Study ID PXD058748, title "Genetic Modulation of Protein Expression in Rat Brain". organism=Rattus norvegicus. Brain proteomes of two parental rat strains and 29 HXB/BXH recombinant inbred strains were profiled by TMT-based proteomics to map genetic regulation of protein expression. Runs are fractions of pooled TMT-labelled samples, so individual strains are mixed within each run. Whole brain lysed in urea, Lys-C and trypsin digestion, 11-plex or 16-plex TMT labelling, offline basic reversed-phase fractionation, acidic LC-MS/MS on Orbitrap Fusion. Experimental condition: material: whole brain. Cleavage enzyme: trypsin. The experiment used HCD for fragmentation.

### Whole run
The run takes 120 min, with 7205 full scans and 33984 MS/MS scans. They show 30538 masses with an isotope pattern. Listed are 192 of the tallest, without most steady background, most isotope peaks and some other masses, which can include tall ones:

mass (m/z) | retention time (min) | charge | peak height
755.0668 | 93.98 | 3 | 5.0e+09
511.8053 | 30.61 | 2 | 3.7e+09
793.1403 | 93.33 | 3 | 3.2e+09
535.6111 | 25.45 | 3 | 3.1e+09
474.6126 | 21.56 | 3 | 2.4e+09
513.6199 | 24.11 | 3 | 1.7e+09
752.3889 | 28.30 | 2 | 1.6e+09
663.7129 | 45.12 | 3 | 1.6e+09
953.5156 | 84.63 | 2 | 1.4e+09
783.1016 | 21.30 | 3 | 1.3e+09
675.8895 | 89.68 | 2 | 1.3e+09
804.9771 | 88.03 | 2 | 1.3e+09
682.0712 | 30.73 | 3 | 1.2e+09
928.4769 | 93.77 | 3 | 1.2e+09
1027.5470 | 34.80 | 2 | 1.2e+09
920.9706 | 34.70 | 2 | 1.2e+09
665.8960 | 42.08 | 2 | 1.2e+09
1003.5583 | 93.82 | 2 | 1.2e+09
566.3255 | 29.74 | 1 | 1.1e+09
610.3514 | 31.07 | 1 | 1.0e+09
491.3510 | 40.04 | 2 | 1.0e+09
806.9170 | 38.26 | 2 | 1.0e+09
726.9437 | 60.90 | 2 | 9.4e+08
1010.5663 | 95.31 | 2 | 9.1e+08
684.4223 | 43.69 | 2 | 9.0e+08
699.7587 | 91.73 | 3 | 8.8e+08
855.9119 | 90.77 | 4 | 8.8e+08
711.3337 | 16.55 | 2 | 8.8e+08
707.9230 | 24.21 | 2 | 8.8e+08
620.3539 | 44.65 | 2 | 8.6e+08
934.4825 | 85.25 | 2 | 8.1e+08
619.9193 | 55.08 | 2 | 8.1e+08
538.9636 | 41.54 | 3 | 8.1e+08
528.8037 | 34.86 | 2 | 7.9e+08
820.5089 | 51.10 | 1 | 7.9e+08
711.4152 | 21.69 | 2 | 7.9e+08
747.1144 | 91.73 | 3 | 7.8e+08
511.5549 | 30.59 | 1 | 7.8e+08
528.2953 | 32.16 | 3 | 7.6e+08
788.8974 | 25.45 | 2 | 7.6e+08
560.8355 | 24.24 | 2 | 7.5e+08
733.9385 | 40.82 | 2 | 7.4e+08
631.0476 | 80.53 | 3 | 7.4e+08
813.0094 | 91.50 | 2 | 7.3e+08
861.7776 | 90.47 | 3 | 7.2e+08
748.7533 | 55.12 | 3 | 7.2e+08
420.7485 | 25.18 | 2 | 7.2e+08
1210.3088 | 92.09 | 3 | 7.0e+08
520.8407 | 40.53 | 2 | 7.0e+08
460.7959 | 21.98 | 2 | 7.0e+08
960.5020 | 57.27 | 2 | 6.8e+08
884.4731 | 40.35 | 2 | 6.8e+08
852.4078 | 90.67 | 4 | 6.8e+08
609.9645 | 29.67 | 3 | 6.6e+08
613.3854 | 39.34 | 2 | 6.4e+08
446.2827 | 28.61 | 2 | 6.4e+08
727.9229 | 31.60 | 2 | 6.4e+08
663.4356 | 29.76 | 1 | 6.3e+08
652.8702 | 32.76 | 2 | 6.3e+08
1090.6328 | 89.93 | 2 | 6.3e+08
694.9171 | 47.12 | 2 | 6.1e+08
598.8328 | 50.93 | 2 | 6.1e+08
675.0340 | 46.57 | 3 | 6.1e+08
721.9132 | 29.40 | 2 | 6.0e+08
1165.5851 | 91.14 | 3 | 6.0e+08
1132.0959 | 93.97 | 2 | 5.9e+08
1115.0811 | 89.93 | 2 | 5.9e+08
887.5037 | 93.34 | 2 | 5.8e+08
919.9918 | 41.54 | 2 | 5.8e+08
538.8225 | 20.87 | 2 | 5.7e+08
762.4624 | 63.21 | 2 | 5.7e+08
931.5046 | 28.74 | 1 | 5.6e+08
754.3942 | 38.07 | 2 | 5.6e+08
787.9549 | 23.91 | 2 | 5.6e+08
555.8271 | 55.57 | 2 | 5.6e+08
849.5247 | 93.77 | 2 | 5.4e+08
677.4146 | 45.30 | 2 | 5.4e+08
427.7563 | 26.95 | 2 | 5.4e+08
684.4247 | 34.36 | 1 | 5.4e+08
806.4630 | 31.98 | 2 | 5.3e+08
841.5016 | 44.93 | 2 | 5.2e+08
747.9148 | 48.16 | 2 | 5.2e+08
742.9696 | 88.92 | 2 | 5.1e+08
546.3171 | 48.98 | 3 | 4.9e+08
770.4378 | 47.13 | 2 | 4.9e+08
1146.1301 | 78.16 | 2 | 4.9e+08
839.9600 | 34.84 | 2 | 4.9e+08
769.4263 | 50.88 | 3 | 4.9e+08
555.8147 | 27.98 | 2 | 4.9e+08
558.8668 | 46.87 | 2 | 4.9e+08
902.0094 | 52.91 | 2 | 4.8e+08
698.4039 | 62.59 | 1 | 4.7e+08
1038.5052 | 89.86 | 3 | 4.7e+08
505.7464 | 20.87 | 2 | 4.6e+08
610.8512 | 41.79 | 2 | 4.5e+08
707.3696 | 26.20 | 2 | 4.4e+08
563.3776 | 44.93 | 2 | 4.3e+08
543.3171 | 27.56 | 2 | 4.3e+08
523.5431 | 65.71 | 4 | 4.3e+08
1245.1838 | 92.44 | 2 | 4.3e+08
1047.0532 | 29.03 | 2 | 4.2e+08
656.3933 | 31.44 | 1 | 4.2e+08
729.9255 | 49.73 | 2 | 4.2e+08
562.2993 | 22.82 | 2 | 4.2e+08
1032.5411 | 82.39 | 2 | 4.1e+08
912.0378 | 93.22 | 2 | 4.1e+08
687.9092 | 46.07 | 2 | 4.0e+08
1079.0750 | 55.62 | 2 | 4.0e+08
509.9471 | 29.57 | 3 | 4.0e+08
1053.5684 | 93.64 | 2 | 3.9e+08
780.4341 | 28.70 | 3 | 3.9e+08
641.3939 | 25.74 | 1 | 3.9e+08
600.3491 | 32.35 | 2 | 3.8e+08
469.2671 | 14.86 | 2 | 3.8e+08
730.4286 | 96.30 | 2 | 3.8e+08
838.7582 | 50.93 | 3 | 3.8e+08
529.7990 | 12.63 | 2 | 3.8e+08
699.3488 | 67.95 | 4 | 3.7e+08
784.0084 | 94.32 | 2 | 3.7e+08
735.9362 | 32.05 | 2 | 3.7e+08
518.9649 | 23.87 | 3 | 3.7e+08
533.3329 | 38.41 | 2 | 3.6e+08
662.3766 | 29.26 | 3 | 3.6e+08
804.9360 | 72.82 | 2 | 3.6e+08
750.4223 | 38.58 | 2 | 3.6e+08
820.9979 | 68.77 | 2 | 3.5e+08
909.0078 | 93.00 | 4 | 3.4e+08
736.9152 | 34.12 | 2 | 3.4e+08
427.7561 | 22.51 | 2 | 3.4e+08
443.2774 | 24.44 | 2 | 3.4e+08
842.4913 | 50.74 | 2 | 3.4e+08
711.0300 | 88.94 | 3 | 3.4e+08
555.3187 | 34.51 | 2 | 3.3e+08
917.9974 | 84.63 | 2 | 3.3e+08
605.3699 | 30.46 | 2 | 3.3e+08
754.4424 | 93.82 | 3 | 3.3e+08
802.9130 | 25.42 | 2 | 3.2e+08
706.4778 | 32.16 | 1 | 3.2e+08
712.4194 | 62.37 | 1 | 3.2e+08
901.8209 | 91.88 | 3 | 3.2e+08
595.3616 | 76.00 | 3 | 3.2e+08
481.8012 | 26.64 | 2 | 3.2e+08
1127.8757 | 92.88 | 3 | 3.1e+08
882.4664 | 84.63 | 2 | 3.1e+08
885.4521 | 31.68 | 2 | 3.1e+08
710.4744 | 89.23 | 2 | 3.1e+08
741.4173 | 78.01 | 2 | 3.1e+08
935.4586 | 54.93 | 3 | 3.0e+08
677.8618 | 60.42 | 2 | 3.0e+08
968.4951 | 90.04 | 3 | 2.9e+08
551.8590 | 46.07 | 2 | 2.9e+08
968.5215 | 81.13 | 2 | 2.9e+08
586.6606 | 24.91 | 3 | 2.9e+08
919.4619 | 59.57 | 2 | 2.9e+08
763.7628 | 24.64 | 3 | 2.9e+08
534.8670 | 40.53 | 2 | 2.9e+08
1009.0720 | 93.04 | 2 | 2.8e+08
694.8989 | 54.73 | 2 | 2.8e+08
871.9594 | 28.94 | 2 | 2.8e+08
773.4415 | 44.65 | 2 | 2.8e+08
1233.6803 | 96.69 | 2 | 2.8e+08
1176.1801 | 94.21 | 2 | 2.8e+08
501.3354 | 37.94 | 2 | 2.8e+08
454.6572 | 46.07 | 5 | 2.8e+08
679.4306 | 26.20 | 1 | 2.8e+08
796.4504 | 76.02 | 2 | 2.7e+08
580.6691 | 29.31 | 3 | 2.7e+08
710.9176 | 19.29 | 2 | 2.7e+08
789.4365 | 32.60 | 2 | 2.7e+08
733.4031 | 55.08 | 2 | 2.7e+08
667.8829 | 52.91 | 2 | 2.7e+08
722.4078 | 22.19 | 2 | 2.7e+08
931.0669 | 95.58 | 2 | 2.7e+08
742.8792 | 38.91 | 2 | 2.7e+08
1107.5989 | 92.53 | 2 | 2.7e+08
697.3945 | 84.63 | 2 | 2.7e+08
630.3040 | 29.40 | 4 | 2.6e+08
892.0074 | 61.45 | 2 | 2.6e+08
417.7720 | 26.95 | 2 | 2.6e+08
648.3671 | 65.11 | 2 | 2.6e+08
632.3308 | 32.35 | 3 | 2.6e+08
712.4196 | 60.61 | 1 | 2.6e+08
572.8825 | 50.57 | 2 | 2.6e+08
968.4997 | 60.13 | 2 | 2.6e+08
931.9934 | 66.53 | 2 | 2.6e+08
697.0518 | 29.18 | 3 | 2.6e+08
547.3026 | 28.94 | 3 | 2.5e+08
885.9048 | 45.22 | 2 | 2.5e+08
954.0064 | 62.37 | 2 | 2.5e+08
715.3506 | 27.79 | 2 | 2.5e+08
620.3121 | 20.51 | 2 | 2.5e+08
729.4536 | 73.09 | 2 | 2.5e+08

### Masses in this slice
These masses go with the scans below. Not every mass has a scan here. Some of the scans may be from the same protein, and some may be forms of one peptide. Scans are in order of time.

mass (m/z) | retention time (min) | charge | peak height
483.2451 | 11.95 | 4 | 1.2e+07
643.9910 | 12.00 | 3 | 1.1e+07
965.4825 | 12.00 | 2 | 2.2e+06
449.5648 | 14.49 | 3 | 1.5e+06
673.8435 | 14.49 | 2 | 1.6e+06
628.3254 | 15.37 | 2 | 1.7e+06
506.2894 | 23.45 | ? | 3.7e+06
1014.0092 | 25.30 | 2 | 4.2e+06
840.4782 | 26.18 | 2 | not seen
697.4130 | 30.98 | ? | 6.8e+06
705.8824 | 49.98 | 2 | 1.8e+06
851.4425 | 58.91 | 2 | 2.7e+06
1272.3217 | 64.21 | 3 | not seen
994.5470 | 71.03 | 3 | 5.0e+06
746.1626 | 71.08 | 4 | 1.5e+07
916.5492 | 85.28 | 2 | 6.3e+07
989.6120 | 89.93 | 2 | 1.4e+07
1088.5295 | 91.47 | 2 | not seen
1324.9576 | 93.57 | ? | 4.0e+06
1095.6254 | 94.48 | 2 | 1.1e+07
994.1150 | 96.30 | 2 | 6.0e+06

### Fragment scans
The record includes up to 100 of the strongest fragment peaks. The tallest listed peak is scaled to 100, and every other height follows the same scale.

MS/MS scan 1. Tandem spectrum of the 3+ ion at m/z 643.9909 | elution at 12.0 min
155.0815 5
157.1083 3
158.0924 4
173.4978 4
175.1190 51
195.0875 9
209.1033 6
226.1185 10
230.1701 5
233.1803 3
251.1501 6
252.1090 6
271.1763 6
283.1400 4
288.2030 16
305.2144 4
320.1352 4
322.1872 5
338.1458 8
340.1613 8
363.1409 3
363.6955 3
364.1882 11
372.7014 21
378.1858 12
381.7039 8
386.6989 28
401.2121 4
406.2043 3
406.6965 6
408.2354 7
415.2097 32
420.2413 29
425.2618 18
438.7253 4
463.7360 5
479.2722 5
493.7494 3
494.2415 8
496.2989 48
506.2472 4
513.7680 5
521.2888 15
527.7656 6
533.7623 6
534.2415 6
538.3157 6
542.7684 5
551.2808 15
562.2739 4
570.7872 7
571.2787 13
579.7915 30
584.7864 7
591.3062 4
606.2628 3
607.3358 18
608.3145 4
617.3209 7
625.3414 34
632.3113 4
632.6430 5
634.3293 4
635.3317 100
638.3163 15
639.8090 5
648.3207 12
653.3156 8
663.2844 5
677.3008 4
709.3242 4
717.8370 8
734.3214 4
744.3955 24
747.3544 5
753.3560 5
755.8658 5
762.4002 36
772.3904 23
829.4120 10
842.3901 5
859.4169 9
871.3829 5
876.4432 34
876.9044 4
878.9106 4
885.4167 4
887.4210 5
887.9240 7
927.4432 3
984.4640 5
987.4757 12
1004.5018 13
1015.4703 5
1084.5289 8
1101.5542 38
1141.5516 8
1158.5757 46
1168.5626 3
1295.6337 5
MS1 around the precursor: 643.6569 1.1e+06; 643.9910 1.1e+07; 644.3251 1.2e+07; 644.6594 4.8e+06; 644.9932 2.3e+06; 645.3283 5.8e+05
Leading candidate: (+304.21)-DTNHGPQNHEAHLR, 0.99
Fragment matches: 155.0815: int(GP), 157.1083: y1-H2O, 158.0924: y1-NH3, 175.1190: y1, 195.0875: int(HG), 209.1033: int(AH), 226.1185: int(PQ), 251.1501: int(HL), 252.1090: int(NH), 271.1763: y2-NH3, 283.1400: int(GPQ), 288.2030: y2, 305.2144: intact tag, 320.1352: int(HEA-H2O), 322.1872: int(AHL), 338.1458: int(HEA), 340.1613: int(PQN), 372.7014: y6-H2O++, 378.1858: b4-NH3++, 381.7039: y6++, 386.6989: b4++, 406.2043: b5-H2O++, 406.6965: b5-NH3++, 408.2354: y3-NH3, 415.2097: b5++, 420.2413: b1, 425.2618: y3, 438.7253: y7++, 463.7360: b6++, 479.2722: y4-NH3, 493.7494: y8-H2O++, 494.2415: y8-NH3++, 496.2989: y4, 521.2888: b2, 527.7656: b7++, 542.7684: y9-NH3++, 551.2808: y9++, 570.7872: y10-H2O++, 571.2787: y10-NH3++, 579.7915: y10++, 584.7864: b8++, 606.2628: int(PQNHE), 607.3358: a3, 608.3145: y5-NH3, 617.3209: b3-H2O, 625.3414: y5, 635.3317: b3, 638.3163: parent-NH3+++, 639.8090: y11-NH3++, 648.3207: y11++, 653.3156: b9++, 677.3008: int(PQNHEA), 709.3242: b10-NH3++, 717.8370: b10++, 744.3955: y6-H2O, 747.3544: y13-NH3++, 753.3560: b11++, 755.8658: y13++, 762.4002: y6, 772.3904: b4, 829.4120: b5, 859.4169: y7-NH3, 876.4432: y7, 987.4757: y8-NH3, 1004.5018: y8, 1084.5289: y9-NH3, 1101.5542: y9, 1141.5516: y10-NH3, 1158.5757: y10, 1168.5626: b8, 1295.6337: y11

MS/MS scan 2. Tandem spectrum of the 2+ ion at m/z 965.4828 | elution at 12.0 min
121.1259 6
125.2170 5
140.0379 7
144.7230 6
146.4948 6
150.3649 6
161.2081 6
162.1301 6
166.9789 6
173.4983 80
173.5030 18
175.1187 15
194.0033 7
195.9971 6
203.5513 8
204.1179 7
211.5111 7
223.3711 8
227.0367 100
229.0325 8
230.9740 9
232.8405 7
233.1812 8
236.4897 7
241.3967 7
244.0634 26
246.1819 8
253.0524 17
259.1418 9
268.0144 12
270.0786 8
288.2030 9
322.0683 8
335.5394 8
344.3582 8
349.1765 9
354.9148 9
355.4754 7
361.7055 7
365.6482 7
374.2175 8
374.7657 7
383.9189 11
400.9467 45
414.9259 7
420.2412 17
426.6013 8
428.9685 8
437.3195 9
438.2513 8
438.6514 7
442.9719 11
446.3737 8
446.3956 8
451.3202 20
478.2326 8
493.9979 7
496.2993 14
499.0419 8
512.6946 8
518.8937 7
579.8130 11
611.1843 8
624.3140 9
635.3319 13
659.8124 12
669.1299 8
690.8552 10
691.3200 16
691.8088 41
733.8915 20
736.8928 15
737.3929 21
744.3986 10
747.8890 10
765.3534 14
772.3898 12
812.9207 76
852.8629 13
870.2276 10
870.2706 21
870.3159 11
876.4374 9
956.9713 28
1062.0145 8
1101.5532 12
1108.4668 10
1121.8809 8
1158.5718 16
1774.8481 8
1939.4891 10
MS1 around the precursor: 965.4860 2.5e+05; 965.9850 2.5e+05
Same neutral mass as scan 1, in a different charge state and at about the same time. Recurring here: scan 1's b3, b4, y1, y2, y4, y7, y9 and y10.
Leading candidate: (+304.21)-DTNHGPQNHEAHLR, 0.90
Fragment matches: 175.1187: y1, 288.2030: y2, 420.2412: b1, 496.2993: y4, 635.3319: b3, 744.3986: a4, 772.3898: b4, 876.4374: y7, 956.9713: parent-NH3++, 1101.5532: y9, 1158.5718: y10

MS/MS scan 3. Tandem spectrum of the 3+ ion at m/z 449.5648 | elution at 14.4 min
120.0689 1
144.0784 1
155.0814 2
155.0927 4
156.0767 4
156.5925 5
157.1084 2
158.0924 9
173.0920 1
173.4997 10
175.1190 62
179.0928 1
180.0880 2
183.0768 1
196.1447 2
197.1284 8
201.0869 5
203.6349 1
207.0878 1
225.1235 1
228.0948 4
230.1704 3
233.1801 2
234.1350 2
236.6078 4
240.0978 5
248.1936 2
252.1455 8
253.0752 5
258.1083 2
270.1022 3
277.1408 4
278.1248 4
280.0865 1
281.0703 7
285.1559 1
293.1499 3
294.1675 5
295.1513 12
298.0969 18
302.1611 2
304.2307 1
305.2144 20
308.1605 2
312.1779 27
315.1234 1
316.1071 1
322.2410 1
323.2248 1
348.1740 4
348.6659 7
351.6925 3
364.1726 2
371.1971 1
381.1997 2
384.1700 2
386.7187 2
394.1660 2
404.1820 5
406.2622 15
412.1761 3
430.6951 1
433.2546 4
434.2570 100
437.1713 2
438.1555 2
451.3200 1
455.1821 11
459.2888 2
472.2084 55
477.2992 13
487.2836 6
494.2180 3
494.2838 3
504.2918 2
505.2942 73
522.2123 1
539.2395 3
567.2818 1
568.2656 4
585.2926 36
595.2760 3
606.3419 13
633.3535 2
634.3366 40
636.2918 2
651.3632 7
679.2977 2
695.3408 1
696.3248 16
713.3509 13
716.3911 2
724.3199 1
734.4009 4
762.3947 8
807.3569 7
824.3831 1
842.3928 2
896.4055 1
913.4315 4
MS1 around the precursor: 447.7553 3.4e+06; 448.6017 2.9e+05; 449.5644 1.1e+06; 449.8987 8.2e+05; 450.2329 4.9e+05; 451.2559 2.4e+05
Leading candidate: (+304.21)-EAEQLC(+57.02)HR, 0.99
Fragment matches: 156.5925: y2++, 157.1084: y1-H2O, 158.0924: y1-NH3, 173.0920: int(AE-CO), 175.1190: y1, 183.0768: int(AE-H2O), 201.0869: int(AE), 228.0948: y3-NH3++, 236.6078: y3++, 240.0978: int(EQ-H2O), 258.1083: int(EQ), 270.1022: int(C(+57.02)H-CO), 293.1499: y4++, 294.1675: y2-H2O, 295.1513: y2-NH3, 298.0969: int(C(+57.02)H), 305.2144: intact tag, 312.1779: y2, 348.6659: y5-NH3++, 406.2622: a1, 434.2570: b1, 455.1821: y3-NH3, 472.2084: y3, 477.2992: a2, 487.2836: b2-H2O, 505.2942: b2, 539.2395: int(QLC(+57.02)H), 567.2818: y4-H2O, 568.2656: y4-NH3, 585.2926: y4, 606.3419: a3, 634.3366: b3, 696.3248: y5-NH3, 713.3509: y5, 734.4009: a4, 762.3947: b4, 824.3831: y6-H2O, 842.3928: y6, 896.4055: y7-NH3, 913.4315: y7

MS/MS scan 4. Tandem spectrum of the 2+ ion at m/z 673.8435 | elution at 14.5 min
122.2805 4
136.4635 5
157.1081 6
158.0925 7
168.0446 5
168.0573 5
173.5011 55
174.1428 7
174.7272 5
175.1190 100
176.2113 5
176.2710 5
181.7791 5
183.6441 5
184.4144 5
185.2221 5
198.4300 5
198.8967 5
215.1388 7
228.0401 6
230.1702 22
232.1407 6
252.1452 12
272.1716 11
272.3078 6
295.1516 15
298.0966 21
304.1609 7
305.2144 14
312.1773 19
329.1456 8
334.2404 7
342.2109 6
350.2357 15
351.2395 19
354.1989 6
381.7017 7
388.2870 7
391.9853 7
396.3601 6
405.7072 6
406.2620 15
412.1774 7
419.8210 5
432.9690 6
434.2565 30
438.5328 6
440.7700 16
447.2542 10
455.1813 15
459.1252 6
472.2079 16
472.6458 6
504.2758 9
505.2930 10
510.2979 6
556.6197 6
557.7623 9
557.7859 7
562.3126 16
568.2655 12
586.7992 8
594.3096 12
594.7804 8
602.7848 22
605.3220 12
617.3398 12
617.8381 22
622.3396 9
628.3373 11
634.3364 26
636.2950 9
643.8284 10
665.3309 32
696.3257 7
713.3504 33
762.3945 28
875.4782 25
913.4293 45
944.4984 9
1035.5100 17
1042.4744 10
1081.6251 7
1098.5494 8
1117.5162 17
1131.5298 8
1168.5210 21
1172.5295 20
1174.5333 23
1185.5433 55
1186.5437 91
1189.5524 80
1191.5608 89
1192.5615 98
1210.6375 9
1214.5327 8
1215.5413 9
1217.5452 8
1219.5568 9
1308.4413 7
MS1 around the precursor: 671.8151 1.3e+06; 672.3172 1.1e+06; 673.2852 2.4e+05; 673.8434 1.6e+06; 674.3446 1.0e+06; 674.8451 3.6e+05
Same neutral mass as scan 3, in a different charge state and at about the same time. Shared peaks include that scan's b2, b3, b4, y1, y2, y3, y5 and y7.
Leading candidate: (+304.21)-EAEQLC(+57.02)HR, 0.99
Fragment matches: 157.1081: y1-H2O, 158.0925: y1-NH3, 175.1190: y1, 295.1516: y2-NH3, 305.2144: intact tag, 312.1773: y2, 329.1456: int(AEQ), 406.2620: a1, 434.2565: b1, 455.1813: y3-NH3, 472.2079: y3, 505.2930: b2, 568.2655: y4-NH3, 634.3364: b3, 665.3309: parent-NH3++, 696.3257: y5-NH3, 713.3504: y5, 762.3945: b4, 875.4782: b5, 913.4293: y7, 1035.5100: b6

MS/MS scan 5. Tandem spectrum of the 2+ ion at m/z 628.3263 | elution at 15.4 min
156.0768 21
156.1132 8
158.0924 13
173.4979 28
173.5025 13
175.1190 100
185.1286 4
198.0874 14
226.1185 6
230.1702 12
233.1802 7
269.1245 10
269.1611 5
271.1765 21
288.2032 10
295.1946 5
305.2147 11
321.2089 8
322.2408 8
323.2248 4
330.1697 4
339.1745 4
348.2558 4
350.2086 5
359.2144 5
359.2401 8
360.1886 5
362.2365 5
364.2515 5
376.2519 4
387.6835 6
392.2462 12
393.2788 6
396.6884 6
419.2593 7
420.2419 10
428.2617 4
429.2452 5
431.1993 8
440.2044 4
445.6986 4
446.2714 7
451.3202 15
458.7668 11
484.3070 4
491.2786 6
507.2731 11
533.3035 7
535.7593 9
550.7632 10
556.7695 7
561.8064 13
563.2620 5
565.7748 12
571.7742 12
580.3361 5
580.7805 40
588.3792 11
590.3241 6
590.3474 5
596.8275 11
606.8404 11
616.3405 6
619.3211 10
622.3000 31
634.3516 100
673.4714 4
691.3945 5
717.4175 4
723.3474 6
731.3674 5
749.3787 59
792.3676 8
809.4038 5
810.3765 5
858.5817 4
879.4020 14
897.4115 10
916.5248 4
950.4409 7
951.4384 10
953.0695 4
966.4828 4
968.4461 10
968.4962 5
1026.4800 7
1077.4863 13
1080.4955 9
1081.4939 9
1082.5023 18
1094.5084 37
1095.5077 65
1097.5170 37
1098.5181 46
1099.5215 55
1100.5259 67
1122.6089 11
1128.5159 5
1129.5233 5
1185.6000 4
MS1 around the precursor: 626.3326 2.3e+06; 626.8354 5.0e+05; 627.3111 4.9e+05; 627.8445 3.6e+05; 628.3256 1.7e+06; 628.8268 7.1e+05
Leading candidate: (+304.21)-SDDTSSALR, 0.99
Fragment matches: 158.0924: y1-NH3, 175.1190: y1, 271.1765: y2-NH3, 288.2032: y2, 305.2147: intact tag, 359.2401: y3, 364.2515: a1, 392.2462: b1, 428.2617: y4-H2O, 429.2452: y4-NH3, 446.2714: y4, 507.2731: b2, 533.3035: y5, 616.3405: y6-H2O, 619.3211: parent-H2O++, 622.3000: b3, 634.3516: y6, 723.3474: b4, 731.3674: y7-H2O, 749.3787: y7, 792.3676: b5-H2O, 810.3765: b5, 879.4020: b6-H2O, 897.4115: b6, 950.4409: b7-H2O, 968.4461: b7

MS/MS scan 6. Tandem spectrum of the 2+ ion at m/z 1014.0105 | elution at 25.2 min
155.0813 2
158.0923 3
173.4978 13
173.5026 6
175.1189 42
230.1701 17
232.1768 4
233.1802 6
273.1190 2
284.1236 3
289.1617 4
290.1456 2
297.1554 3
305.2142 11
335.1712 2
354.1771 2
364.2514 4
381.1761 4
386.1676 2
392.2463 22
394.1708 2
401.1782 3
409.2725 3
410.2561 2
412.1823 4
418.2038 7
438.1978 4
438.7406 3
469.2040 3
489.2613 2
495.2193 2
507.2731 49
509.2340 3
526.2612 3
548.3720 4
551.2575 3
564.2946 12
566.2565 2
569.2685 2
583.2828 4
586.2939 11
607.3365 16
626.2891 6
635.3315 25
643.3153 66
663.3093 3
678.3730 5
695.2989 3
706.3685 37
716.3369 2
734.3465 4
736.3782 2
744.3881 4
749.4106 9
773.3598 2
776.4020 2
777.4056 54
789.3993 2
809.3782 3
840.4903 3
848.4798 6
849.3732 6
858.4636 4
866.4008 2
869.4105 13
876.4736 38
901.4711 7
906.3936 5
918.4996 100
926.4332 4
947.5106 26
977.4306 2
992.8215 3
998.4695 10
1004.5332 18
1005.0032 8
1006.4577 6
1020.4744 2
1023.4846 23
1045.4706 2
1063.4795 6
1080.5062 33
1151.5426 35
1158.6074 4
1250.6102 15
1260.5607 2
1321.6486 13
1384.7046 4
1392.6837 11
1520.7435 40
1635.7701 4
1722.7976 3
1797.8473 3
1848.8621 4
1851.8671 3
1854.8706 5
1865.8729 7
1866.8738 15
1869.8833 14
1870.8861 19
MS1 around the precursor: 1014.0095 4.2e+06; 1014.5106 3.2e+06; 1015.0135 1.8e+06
Leading candidate: (+304.21)-SDGAAAVAGPGPEGPAGADR, 0.99
Fragment matches: 155.0813: int(GP), 158.0923: y1-NH3, 175.1189: y1, 273.1190: y2-NH3, 284.1236: int(GPE), 290.1456: y2, 297.1554: int(PAGA), 305.2142: intact tag, 364.2514: a1, 381.1761: int(PGPE), 392.2463: b1, 401.1782: y4-NH3, 412.1823: int(PAGAD), 418.2038: y4, 438.1978: int(PGPEG), 489.2613: b2-H2O, 507.2731: b2, 509.2340: int(PEGPAG), 564.2946: b3, 569.2685: y6-NH3, 586.2939: y6, 607.3365: a4, 626.2891: y7-NH3, 635.3315: b4, 643.3153: y7, 678.3730: a5, 706.3685: b5, 749.4106: a6, 777.4056: b6, 809.3782: y19-H2O++, 848.4798: a7, 858.4636: b7-H2O, 869.4105: y9, 876.4736: b7, 926.4332: y10, 947.5106: b8, 1004.5332: b9, 1005.0032: parent-H2O++, 1006.4577: y11-NH3, 1023.4846: y11, 1063.4795: y12-NH3, 1080.5062: y12, 1151.5426: y13, 1158.6074: b11, 1250.6102: y14, 1321.6486: y15, 1384.7046: b13, 1392.6837: y16, 1520.7435: y18, 1635.7701: y19

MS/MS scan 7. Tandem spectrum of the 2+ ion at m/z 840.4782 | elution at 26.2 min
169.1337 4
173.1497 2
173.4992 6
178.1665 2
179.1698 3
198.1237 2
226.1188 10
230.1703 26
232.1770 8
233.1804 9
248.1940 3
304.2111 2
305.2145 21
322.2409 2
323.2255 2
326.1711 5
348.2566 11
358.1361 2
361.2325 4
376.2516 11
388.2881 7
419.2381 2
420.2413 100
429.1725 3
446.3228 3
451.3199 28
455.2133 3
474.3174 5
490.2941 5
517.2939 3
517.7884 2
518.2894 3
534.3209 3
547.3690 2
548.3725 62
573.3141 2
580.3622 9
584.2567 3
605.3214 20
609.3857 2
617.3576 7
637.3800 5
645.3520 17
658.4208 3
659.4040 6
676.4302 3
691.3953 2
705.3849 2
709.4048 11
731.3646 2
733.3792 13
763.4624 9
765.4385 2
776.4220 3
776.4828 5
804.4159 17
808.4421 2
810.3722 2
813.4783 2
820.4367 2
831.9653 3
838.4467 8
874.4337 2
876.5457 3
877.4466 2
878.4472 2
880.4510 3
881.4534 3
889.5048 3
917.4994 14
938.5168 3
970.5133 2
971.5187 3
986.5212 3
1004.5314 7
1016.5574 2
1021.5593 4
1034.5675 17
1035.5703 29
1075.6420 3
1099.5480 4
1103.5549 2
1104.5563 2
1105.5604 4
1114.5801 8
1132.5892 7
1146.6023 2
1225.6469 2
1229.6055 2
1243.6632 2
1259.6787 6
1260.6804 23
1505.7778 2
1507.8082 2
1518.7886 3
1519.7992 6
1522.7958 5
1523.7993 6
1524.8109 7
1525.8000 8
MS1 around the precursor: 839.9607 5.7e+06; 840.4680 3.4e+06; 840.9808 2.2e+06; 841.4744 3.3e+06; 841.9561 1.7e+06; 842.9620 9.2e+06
Leading candidate: (+304.21)-ANDQALSQPK(+304.21), 0.99
Fragment matches: 305.2145: intact tag, 348.2566: a1, 358.1361: int(NDQ), 376.2516: b1, 429.1725: int(NDQA), 451.3199: y1, 490.2941: b2, 548.3725: y2, 605.3214: b3, 658.4208: y3-H2O, 659.4040: y3-NH3, 676.4302: y3, 705.3849: a4, 733.3792: b4, 763.4624: y4, 776.4220: a5, 804.4159: b5, 831.9653: parent-NH3++, 876.5457: y5, 889.5048: a6, 917.4994: b6, 986.5212: b7-H2O, 1004.5314: b7, 1075.6420: y7, 1114.5801: b8-H2O, 1132.5892: b8

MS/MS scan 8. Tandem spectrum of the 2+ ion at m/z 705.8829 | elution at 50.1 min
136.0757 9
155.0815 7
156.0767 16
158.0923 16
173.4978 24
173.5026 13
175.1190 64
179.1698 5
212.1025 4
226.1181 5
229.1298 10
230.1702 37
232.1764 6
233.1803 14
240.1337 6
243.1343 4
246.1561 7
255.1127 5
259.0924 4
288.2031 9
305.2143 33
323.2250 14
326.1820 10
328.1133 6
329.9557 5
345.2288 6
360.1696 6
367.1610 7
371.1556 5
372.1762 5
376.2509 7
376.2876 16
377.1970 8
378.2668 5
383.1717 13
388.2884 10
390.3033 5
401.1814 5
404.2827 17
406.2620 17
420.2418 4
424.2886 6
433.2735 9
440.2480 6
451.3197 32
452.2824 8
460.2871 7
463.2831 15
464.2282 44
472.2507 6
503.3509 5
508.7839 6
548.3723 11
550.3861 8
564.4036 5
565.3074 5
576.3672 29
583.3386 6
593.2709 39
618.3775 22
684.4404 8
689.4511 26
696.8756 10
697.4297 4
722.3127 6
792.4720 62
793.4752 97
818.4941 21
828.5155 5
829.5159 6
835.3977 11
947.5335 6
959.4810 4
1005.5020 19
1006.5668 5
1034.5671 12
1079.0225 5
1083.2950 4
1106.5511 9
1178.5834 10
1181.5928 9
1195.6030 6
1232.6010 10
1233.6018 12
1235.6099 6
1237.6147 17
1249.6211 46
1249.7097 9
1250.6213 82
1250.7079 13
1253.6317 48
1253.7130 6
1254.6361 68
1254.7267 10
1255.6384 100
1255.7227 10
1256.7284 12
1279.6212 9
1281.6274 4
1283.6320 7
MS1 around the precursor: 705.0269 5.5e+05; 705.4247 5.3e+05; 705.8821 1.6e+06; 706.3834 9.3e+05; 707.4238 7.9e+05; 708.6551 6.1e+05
Leading candidate: (+304.21)-TGILEESMAR, 0.99
Fragment matches: 158.0923: y1-NH3, 175.1190: y1, 229.1298: y2-NH3, 246.1561: y2, 305.2143: intact tag, 360.1696: y3-NH3, 372.1762: int(LEE), 377.1970: y3, 378.2668: a1, 406.2620: b1, 463.2831: b2, 464.2282: y4, 548.3723: a3, 576.3672: b3, 593.2709: y5, 689.4511: b4, 696.8756: parent-H2O++, 722.3127: y6, 818.4941: b5, 835.3977: y7, 947.5335: b6, 1005.5020: y9, 1006.5668: a7, 1034.5671: b7

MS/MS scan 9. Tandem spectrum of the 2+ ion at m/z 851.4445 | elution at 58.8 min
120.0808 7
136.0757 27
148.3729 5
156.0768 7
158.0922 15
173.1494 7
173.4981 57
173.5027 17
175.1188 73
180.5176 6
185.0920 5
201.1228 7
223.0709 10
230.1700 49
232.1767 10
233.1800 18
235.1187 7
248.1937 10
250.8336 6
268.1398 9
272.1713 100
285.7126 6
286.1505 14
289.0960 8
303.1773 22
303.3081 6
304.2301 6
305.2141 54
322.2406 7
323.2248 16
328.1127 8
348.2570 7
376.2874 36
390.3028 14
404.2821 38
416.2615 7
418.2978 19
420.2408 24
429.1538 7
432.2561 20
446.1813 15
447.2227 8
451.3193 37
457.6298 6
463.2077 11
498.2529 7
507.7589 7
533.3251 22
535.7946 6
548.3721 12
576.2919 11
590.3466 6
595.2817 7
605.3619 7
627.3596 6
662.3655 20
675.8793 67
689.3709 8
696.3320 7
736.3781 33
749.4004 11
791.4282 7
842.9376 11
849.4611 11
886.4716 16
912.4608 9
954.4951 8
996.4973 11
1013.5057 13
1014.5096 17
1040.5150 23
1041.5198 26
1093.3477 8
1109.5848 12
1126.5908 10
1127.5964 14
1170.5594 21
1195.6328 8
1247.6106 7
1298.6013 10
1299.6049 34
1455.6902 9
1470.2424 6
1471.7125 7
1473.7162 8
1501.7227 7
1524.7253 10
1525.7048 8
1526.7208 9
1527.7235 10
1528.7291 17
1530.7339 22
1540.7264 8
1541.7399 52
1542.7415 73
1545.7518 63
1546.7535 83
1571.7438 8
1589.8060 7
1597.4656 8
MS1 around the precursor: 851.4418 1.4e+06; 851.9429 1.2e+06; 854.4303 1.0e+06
Leading candidate: (+304.21)-VEESYTLLC(+57.02)QR, 0.99
Fragment matches: 136.0757: Imm-Y, 158.0922: y1-NH3, 175.1188: y1, 286.1505: y2-NH3, 303.1773: y2, 305.2141: intact tag, 376.2874: a1, 404.2821: b1, 446.1813: y3-NH3, 463.2077: y3, 533.3251: b2, 576.2919: y4, 662.3655: b3, 689.3709: y5, 749.4004: b4, 842.9376: parent-NH3++, 912.4608: b5, 1013.5057: b6, 1040.5150: y8, 1041.5198: y8 13C, 1126.5908: b7, 1127.5964: b7 13C, 1298.6013: y10

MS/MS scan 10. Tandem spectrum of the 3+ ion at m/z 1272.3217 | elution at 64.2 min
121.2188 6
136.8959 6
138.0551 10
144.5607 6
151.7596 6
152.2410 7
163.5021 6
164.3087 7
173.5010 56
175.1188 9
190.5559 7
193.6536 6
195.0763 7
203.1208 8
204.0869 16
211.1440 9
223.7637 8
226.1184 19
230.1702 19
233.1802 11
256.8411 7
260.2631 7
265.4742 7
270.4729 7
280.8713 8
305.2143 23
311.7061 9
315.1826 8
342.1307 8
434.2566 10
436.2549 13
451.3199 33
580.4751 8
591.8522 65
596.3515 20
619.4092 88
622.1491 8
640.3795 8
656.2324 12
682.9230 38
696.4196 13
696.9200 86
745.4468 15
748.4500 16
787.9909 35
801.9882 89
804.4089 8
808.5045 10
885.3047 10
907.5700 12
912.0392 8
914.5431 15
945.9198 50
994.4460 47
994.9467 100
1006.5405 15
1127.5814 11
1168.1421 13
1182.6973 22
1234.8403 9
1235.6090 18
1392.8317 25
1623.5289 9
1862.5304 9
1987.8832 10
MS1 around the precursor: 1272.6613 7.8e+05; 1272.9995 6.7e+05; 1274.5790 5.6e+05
Leading candidate: (+304.21)-EQSTK(+304.21)PIPLPQPPPC(+57.02)EGDNDEEEPAK(+304.21), 0.99
Fragment matches: 211.1440: int(PI), 226.1184: int(PQ), 305.2143: intact tag, 434.2566: b1, 436.2549: int(PLPQ), 451.3199: y1, 591.8522: b5++, 619.4092: y3, 640.3795: b6++, 656.2324: int(PPC(+57.02)EGD), 696.9200: b7++, 745.4468: b8++, 748.4500: y4, 801.9882: b9++, 914.5431: b11++, 945.9198: y14++, 994.4460: y15++, 994.9467: y15++ 13C, 1006.5405: y6, 1182.6973: b5, 1235.6090: y8, 1392.8317: b7, 1987.8832: y15

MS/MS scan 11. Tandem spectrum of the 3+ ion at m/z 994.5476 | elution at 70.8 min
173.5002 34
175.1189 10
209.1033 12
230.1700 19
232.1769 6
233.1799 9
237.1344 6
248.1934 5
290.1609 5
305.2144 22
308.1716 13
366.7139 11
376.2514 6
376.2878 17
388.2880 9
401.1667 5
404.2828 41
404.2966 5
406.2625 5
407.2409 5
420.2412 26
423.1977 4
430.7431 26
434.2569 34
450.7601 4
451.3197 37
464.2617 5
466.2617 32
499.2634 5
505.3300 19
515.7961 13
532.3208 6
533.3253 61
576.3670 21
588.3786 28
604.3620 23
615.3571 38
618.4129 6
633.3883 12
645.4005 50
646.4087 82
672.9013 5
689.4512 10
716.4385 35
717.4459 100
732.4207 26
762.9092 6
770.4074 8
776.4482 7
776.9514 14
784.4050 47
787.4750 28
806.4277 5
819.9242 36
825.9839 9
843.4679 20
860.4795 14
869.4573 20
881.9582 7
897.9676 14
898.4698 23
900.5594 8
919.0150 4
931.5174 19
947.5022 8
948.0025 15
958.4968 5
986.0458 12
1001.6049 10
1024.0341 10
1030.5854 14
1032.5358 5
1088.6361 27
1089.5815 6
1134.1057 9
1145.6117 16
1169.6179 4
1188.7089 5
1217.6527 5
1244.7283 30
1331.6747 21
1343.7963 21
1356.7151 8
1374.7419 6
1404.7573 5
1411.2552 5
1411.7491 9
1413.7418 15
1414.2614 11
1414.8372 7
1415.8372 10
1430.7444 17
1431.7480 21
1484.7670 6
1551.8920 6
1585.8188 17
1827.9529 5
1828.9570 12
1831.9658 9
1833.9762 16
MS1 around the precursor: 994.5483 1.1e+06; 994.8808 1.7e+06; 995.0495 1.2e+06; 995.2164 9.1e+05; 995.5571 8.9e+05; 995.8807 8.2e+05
Leading candidate: (+304.21)-EVAQQAVDADVHAVGVSTLAAGHK(+304.21), 0.99
Fragment matches: 209.1033: int(HA), 237.1344: int(VH), 305.2144: intact tag, 308.1716: int(VHA), 401.1667: int(VDAD), 406.2625: a1, 407.2409: int(VHAV), 423.1977: int(ADVH), 434.2569: b1, 451.3197: y1, 505.3300: a2, 533.3253: b2, 576.3670: a3, 588.3786: y2, 604.3620: b3, 645.4005: y3, 716.4385: y4, 732.4207: b4, 776.4482: y13++, 784.4050: b12++, 787.4750: y5, 819.9242: b13++, 825.9839: y14++, 860.4795: b5, 869.4573: b14++, 897.9676: b15++, 898.4698: b15++ 13C, 900.5594: y6, 919.0150: y16++, 931.5174: b6, 947.5022: b16++, 948.0025: b16++ 13C, 1001.6049: y7, 1030.5854: b7, 1032.5358: b18-H2O++, 1088.6361: y8, 1145.6117: b8, 1244.7283: y10, 1331.6747: b10, 1343.7963: y11, 1414.8372: y12, 1415.8372: y12 13C, 1430.7444: b11, 1431.7480: b11 13C, 1551.8920: y13

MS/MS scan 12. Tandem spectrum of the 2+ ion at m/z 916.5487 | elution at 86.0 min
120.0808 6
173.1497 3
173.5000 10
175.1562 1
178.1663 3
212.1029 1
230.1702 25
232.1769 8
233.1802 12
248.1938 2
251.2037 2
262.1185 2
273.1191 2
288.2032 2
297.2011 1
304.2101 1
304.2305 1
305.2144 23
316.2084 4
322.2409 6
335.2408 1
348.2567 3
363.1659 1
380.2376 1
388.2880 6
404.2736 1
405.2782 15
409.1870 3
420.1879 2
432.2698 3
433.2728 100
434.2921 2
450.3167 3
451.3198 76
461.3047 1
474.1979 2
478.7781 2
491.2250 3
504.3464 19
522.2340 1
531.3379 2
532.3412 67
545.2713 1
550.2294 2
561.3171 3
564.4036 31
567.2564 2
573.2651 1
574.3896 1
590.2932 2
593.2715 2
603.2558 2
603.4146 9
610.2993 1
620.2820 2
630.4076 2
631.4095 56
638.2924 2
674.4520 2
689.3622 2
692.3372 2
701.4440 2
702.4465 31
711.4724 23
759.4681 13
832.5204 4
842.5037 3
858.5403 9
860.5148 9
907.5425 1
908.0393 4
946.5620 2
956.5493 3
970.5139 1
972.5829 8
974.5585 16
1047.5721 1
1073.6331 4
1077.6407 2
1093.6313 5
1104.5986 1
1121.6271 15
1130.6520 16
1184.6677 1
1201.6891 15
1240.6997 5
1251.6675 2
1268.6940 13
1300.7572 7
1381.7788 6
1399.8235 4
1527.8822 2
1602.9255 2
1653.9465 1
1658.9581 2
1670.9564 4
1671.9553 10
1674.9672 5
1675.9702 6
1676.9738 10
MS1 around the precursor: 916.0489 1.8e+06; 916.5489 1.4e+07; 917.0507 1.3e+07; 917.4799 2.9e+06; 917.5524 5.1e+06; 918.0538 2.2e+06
Leading candidate: (+304.21)-QVVAGTNFFIK(+304.21), 0.99
Fragment matches: 120.0808: Imm-F, 262.1185: int(NF), 273.1191: int(GTN), 305.2144: intact tag, 363.1659: int(TNF), 405.2782: a1, 409.1870: int(NFF), 420.1879: int(GTNF), 433.2728: b1, 434.2921: y1-NH3, 451.3198: y1, 504.3464: a2, 532.3412: b2, 564.4036: y2, 603.4146: a3, 631.4095: b3, 674.4520: a4, 702.4465: b4, 711.4724: y3, 759.4681: b5, 832.5204: a6, 842.5037: b6-H2O, 858.5403: y4, 860.5148: b6, 907.5425: parent-H2O++, 908.0393: parent-NH3++, 946.5620: a7, 956.5493: b7-H2O, 972.5829: y5, 974.5585: b7, 1073.6331: y6, 1093.6313: a8, 1104.5986: b8-NH3, 1121.6271: b8, 1130.6520: y7, 1184.6677: y8-NH3, 1201.6891: y8, 1240.6997: a9, 1251.6675: b9-NH3, 1268.6940: b9, 1300.7572: y9, 1381.7788: b10, 1399.8235: y10

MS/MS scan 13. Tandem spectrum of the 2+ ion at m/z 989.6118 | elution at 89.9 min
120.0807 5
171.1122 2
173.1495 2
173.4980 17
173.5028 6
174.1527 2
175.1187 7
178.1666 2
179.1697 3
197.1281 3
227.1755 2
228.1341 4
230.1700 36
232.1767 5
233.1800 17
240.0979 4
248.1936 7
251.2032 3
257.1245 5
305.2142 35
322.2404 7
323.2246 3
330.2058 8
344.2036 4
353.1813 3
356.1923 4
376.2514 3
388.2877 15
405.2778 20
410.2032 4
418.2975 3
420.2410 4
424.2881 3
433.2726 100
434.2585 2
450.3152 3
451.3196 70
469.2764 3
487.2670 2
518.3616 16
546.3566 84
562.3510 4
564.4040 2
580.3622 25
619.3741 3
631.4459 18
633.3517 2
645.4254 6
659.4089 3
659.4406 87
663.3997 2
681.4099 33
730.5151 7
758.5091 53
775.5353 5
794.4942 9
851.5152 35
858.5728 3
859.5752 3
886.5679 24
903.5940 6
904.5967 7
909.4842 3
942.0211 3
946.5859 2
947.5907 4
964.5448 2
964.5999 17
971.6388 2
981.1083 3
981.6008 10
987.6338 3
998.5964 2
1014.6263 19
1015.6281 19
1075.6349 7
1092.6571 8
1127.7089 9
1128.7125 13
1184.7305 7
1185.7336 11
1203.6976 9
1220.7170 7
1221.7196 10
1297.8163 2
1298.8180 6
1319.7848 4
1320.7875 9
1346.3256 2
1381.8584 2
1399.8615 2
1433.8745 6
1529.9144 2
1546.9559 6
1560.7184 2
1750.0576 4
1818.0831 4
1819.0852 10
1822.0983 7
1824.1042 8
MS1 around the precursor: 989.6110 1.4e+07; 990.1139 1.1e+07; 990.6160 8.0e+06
Leading candidate: (+304.21)-QLLVQQLGLTEK(+304.21), 0.99
Fragment matches: 171.1122: int(LG), 227.1755: int(LL), 228.1341: int(VQ), 257.1245: int(QQ), 305.2142: intact tag, 356.1923: int(VQQ), 405.2778: a1, 433.2726: b1, 451.3196: y1, 469.2764: int(LVQQ), 518.3616: a2, 546.3566: b2, 562.3510: y2-H2O, 580.3622: y2, 631.4459: a3, 659.4406: b3, 663.3997: y3-H2O, 681.4099: y3, 730.5151: a4, 758.5091: b4, 794.4942: y4, 851.5152: y5, 858.5728: a5, 859.5752: a5 13C, 886.5679: b5, 946.5859: y6-H2O, 964.5999: y6, 981.1083: parent-NH3++, 1014.6263: b6, 1015.6281: b6 13C, 1075.6349: y7-NH3, 1092.6571: y7, 1127.7089: b7, 1184.7305: b8, 1203.6976: y8-NH3, 1220.7170: y8, 1221.7196: y8 13C, 1297.8163: b9, 1319.7848: y9

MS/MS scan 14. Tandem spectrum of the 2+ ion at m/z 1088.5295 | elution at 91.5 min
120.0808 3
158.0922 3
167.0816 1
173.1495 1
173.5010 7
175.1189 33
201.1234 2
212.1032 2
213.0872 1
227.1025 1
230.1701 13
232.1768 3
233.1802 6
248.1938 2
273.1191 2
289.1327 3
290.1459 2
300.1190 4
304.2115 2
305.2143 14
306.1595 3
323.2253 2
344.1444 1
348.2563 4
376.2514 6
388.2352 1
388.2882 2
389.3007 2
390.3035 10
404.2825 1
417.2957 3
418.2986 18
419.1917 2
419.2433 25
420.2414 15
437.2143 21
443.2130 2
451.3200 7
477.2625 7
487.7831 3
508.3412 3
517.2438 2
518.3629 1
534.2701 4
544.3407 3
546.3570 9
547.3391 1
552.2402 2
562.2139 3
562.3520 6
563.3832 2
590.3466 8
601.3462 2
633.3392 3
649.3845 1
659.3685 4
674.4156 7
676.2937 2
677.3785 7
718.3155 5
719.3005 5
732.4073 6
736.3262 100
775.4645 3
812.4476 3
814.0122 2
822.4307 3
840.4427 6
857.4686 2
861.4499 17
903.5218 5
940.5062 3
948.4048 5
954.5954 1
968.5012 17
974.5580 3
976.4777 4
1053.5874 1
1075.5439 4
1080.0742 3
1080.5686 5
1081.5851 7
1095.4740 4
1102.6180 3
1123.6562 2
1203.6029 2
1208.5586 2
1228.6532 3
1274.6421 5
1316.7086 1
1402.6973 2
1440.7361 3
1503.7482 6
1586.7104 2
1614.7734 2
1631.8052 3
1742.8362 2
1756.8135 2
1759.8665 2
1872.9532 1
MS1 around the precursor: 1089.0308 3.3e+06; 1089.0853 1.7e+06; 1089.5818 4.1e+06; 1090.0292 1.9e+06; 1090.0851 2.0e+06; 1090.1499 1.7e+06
Leading candidate: (+304.21)-DGLSYQIFPDPSDFDR, 0.99
Fragment matches: 120.0808: Imm-F, 158.0922: y1-NH3, 175.1189: y1, 201.1234: int(LS), 213.0872: int(PD), 273.1191: y2-NH3, 290.1459: y2, 300.1190: int(DPS), 305.2143: intact tag, 420.2414: b1, 437.2143: y3, 477.2625: b2, 552.2402: y4, 562.2139: int(PSDFD), 562.3520: a3, 590.3466: b3, 649.3845: a4, 659.3685: b4-H2O, 677.3785: b4, 718.3155: y6-H2O, 719.3005: y6-NH3, 736.3262: y6, 812.4476: a5, 822.4307: b5-H2O, 840.4427: b5, 940.5062: a6, 948.4048: y8, 968.5012: b6, 1053.5874: a7, 1081.5851: b7, 1095.4740: y9, 1208.5586: y10, 1228.6532: b8, 1440.7361: b10, 1586.7104: y13, 1756.8135: y15
Probable co-eluting peptide: (+304.21)-LQQTQAQVDEVVDIMR, charge 2, m/z 1089.08; its peaks: 306.1595: y2, 419.2433: y3, 534.2701: y4, 546.3570: b2, 633.3392: y5, 674.4156: b3, 732.4073: y6, 775.4645: b4, 861.4499: y7, 903.5218: b5, 974.5580: b6, 976.4777: y8, 1075.5439: y9, 1102.6180: b7, 1203.6029: y10, 1274.6421: y11, 1316.7086: b9, 1402.6973: y12, 1503.7482: y13, 1631.8052: y14, 1759.8665: y15

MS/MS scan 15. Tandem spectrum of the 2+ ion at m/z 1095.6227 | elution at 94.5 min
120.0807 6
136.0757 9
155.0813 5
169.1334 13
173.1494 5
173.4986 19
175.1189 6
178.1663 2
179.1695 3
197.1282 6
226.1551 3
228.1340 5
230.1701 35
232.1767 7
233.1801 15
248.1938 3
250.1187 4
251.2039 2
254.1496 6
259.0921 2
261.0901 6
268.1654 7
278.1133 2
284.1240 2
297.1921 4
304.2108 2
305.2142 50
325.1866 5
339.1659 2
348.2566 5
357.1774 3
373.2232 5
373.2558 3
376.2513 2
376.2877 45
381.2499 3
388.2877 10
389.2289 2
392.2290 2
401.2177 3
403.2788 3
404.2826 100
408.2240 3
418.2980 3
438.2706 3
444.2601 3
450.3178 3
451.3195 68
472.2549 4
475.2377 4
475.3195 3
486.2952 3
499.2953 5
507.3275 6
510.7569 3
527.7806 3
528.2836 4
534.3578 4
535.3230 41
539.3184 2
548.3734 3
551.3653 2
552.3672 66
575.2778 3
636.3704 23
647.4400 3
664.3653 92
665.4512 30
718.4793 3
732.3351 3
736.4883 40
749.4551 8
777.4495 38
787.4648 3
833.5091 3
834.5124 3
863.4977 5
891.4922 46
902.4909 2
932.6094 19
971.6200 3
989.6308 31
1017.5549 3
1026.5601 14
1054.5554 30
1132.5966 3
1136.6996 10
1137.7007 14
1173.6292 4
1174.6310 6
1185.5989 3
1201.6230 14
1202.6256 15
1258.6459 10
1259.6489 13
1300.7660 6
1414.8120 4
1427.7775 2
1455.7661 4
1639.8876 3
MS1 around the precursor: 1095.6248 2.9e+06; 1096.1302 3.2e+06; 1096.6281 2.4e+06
Leading candidate: (+304.21)-VMEINYFGPVALTK(+304.21), 0.99
Fragment matches: 120.0807: Imm-F, 136.0757: Imm-Y, 155.0813: int(GP), 169.1334: int(PV-CO), 197.1282: int(PV), 228.1340: int(IN), 250.1187: int(NY-CO), 254.1496: int(GPV), 261.0901: int(ME), 268.1654: int(PVA), 278.1133: int(NY), 305.2142: intact tag, 325.1866: int(GPVA), 339.1659: int(EIN-H2O), 357.1774: int(EIN), 376.2877: a1, 381.2499: int(PVAL), 401.2177: int(FGPV), 404.2826: b1, 451.3195: y1, 507.3275: a2, 534.3578: y2-H2O, 535.3230: b2, 552.3672: y2, 636.3704: a3, 647.4400: y3-H2O, 664.3653: b3, 665.4512: y3, 718.4793: y4-H2O, 736.4883: y4, 749.4551: a4, 777.4495: b4, 863.4977: a5, 891.4922: b5, 932.6094: y6, 971.6200: y7-H2O, 989.6308: y7, 1026.5601: a6, 1054.5554: b6, 1136.6996: y8, 1137.7007: y8 13C, 1173.6292: a7, 1174.6310: a7 13C, 1201.6230: b7, 1202.6256: b7 13C, 1258.6459: b8, 1259.6489: b8 13C

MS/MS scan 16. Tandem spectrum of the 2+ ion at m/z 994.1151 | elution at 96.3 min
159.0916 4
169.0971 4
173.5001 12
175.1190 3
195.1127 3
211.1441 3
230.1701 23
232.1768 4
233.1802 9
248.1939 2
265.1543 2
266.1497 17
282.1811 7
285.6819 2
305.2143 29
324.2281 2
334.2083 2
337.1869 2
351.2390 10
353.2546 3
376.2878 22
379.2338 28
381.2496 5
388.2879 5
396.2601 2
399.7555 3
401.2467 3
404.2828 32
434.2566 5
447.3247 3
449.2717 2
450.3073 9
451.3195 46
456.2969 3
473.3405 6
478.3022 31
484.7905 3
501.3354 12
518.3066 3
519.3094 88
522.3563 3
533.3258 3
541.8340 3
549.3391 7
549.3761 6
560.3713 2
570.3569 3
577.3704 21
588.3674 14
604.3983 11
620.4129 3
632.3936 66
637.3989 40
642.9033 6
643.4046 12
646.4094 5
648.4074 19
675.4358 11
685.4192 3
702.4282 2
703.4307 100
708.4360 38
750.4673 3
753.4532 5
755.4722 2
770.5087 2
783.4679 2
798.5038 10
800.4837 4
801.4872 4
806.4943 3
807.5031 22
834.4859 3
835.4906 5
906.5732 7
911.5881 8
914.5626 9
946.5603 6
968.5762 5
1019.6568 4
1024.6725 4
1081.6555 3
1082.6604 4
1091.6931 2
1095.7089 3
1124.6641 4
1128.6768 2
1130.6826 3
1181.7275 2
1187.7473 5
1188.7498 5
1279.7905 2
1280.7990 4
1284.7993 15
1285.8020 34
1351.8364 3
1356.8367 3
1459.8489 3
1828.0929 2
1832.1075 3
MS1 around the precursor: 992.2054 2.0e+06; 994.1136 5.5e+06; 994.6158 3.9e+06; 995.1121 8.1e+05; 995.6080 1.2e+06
Leading candidate: (+304.21)-VDLAPPALVVAWK(+304.21), 0.99
Fragment matches: 159.0916: Imm-W, 169.0971: int(AP), 195.1127: int(PP), 266.1497: int(APP), 282.1811: int(LAP), 305.2143: intact tag, 337.1869: int(APPA), 376.2878: a1, 379.2338: int(LAPP), 381.2496: int(PALV), 404.2828: b1, 451.3195: y1, 478.3022: int(PPALV), 519.3094: b2, 577.3704: int(PPALVV), 604.3983: a3, 632.3936: b3, 637.3989: y2, 642.9033: y9++, 675.4358: a4, 685.4192: b4-H2O, 703.4307: b4, 708.4360: y3, 783.4679: y12-H2O++, 800.4837: b5, 807.5031: y4, 906.5732: y5, 968.5762: b7, 1019.6568: y6, 1081.6555: b8, 1082.6604: b8 13C, 1187.7473: y8, 1188.7498: y8 13C, 1279.7905: b10, 1284.7993: y9

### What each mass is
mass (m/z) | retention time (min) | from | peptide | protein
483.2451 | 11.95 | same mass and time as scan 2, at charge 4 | (+304.21)-DTNHGPQNHEAHLR | Aldh1l1
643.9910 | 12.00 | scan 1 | (+304.21)-DTNHGPQNHEAHLR | Aldh1l1
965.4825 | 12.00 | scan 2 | (+304.21)-DTNHGPQNHEAHLR | Aldh1l1
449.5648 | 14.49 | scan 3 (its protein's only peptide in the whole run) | (+304.21)-EAEQLC(+57.02)HR | Deptor (rests on one peptide)
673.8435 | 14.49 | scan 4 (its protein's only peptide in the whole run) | (+304.21)-EAEQLC(+57.02)HR | Deptor (rests on one peptide)
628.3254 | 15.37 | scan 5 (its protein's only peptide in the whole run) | (+304.21)-SDDTSSALR | Fadd (rests on one peptide)
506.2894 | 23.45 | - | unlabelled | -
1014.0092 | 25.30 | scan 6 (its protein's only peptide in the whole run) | (+304.21)-SDGAAAVAGPGPEGPAGADR | Xkr7 (rests on one peptide)
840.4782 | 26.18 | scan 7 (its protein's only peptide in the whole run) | (+304.21)-ANDQALSQPK(+304.21) | Hrh1 (rests on one peptide)
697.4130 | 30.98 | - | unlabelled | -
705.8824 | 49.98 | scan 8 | (+304.21)-TGILEESMAR | Synpo
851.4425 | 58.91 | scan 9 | (+304.21)-VEESYTLLC(+57.02)QR | Arhgef12
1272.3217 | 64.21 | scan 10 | (+304.21)-EQSTK(+304.21)PIPLPQPPPC(+57.02)EGDNDEEEPAK(+304.21) | Arhgef12
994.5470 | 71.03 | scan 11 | (+304.21)-EVAQQAVDADVHAVGVSTLAAGHK(+304.21) | Mmut
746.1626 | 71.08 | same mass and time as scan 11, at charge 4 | (+304.21)-EVAQQAVDADVHAVGVSTLAAGHK(+304.21) | Mmut
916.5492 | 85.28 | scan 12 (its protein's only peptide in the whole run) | (+304.21)-QVVAGTNFFIK(+304.21) | Cstb (rests on one peptide)
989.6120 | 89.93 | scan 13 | (+304.21)-QLLVQQLGLTEK(+304.21) | Arhgef12
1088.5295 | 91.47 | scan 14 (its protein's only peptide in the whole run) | (+304.21)-DGLSYQIFPDPSDFDR | Lbh (rests on one peptide)
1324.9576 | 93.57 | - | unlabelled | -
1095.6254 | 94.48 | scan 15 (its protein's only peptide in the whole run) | (+304.21)-VMEINYFGPVALTK(+304.21) | Dhrs7b (rests on one peptide)
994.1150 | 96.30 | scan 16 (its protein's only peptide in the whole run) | (+304.21)-VDLAPPALVVAWK(+304.21) | Gnl1 (rests on one peptide)

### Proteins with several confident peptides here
- Scans 9, 10 and 13: 3 peptides of Rho guanine nucleotide exchange factor 12 (Arhgef12, Q5BMA6). These scans cover residues 1136-1161, 1263-1274 and 1522-1532 of its 1546 residues.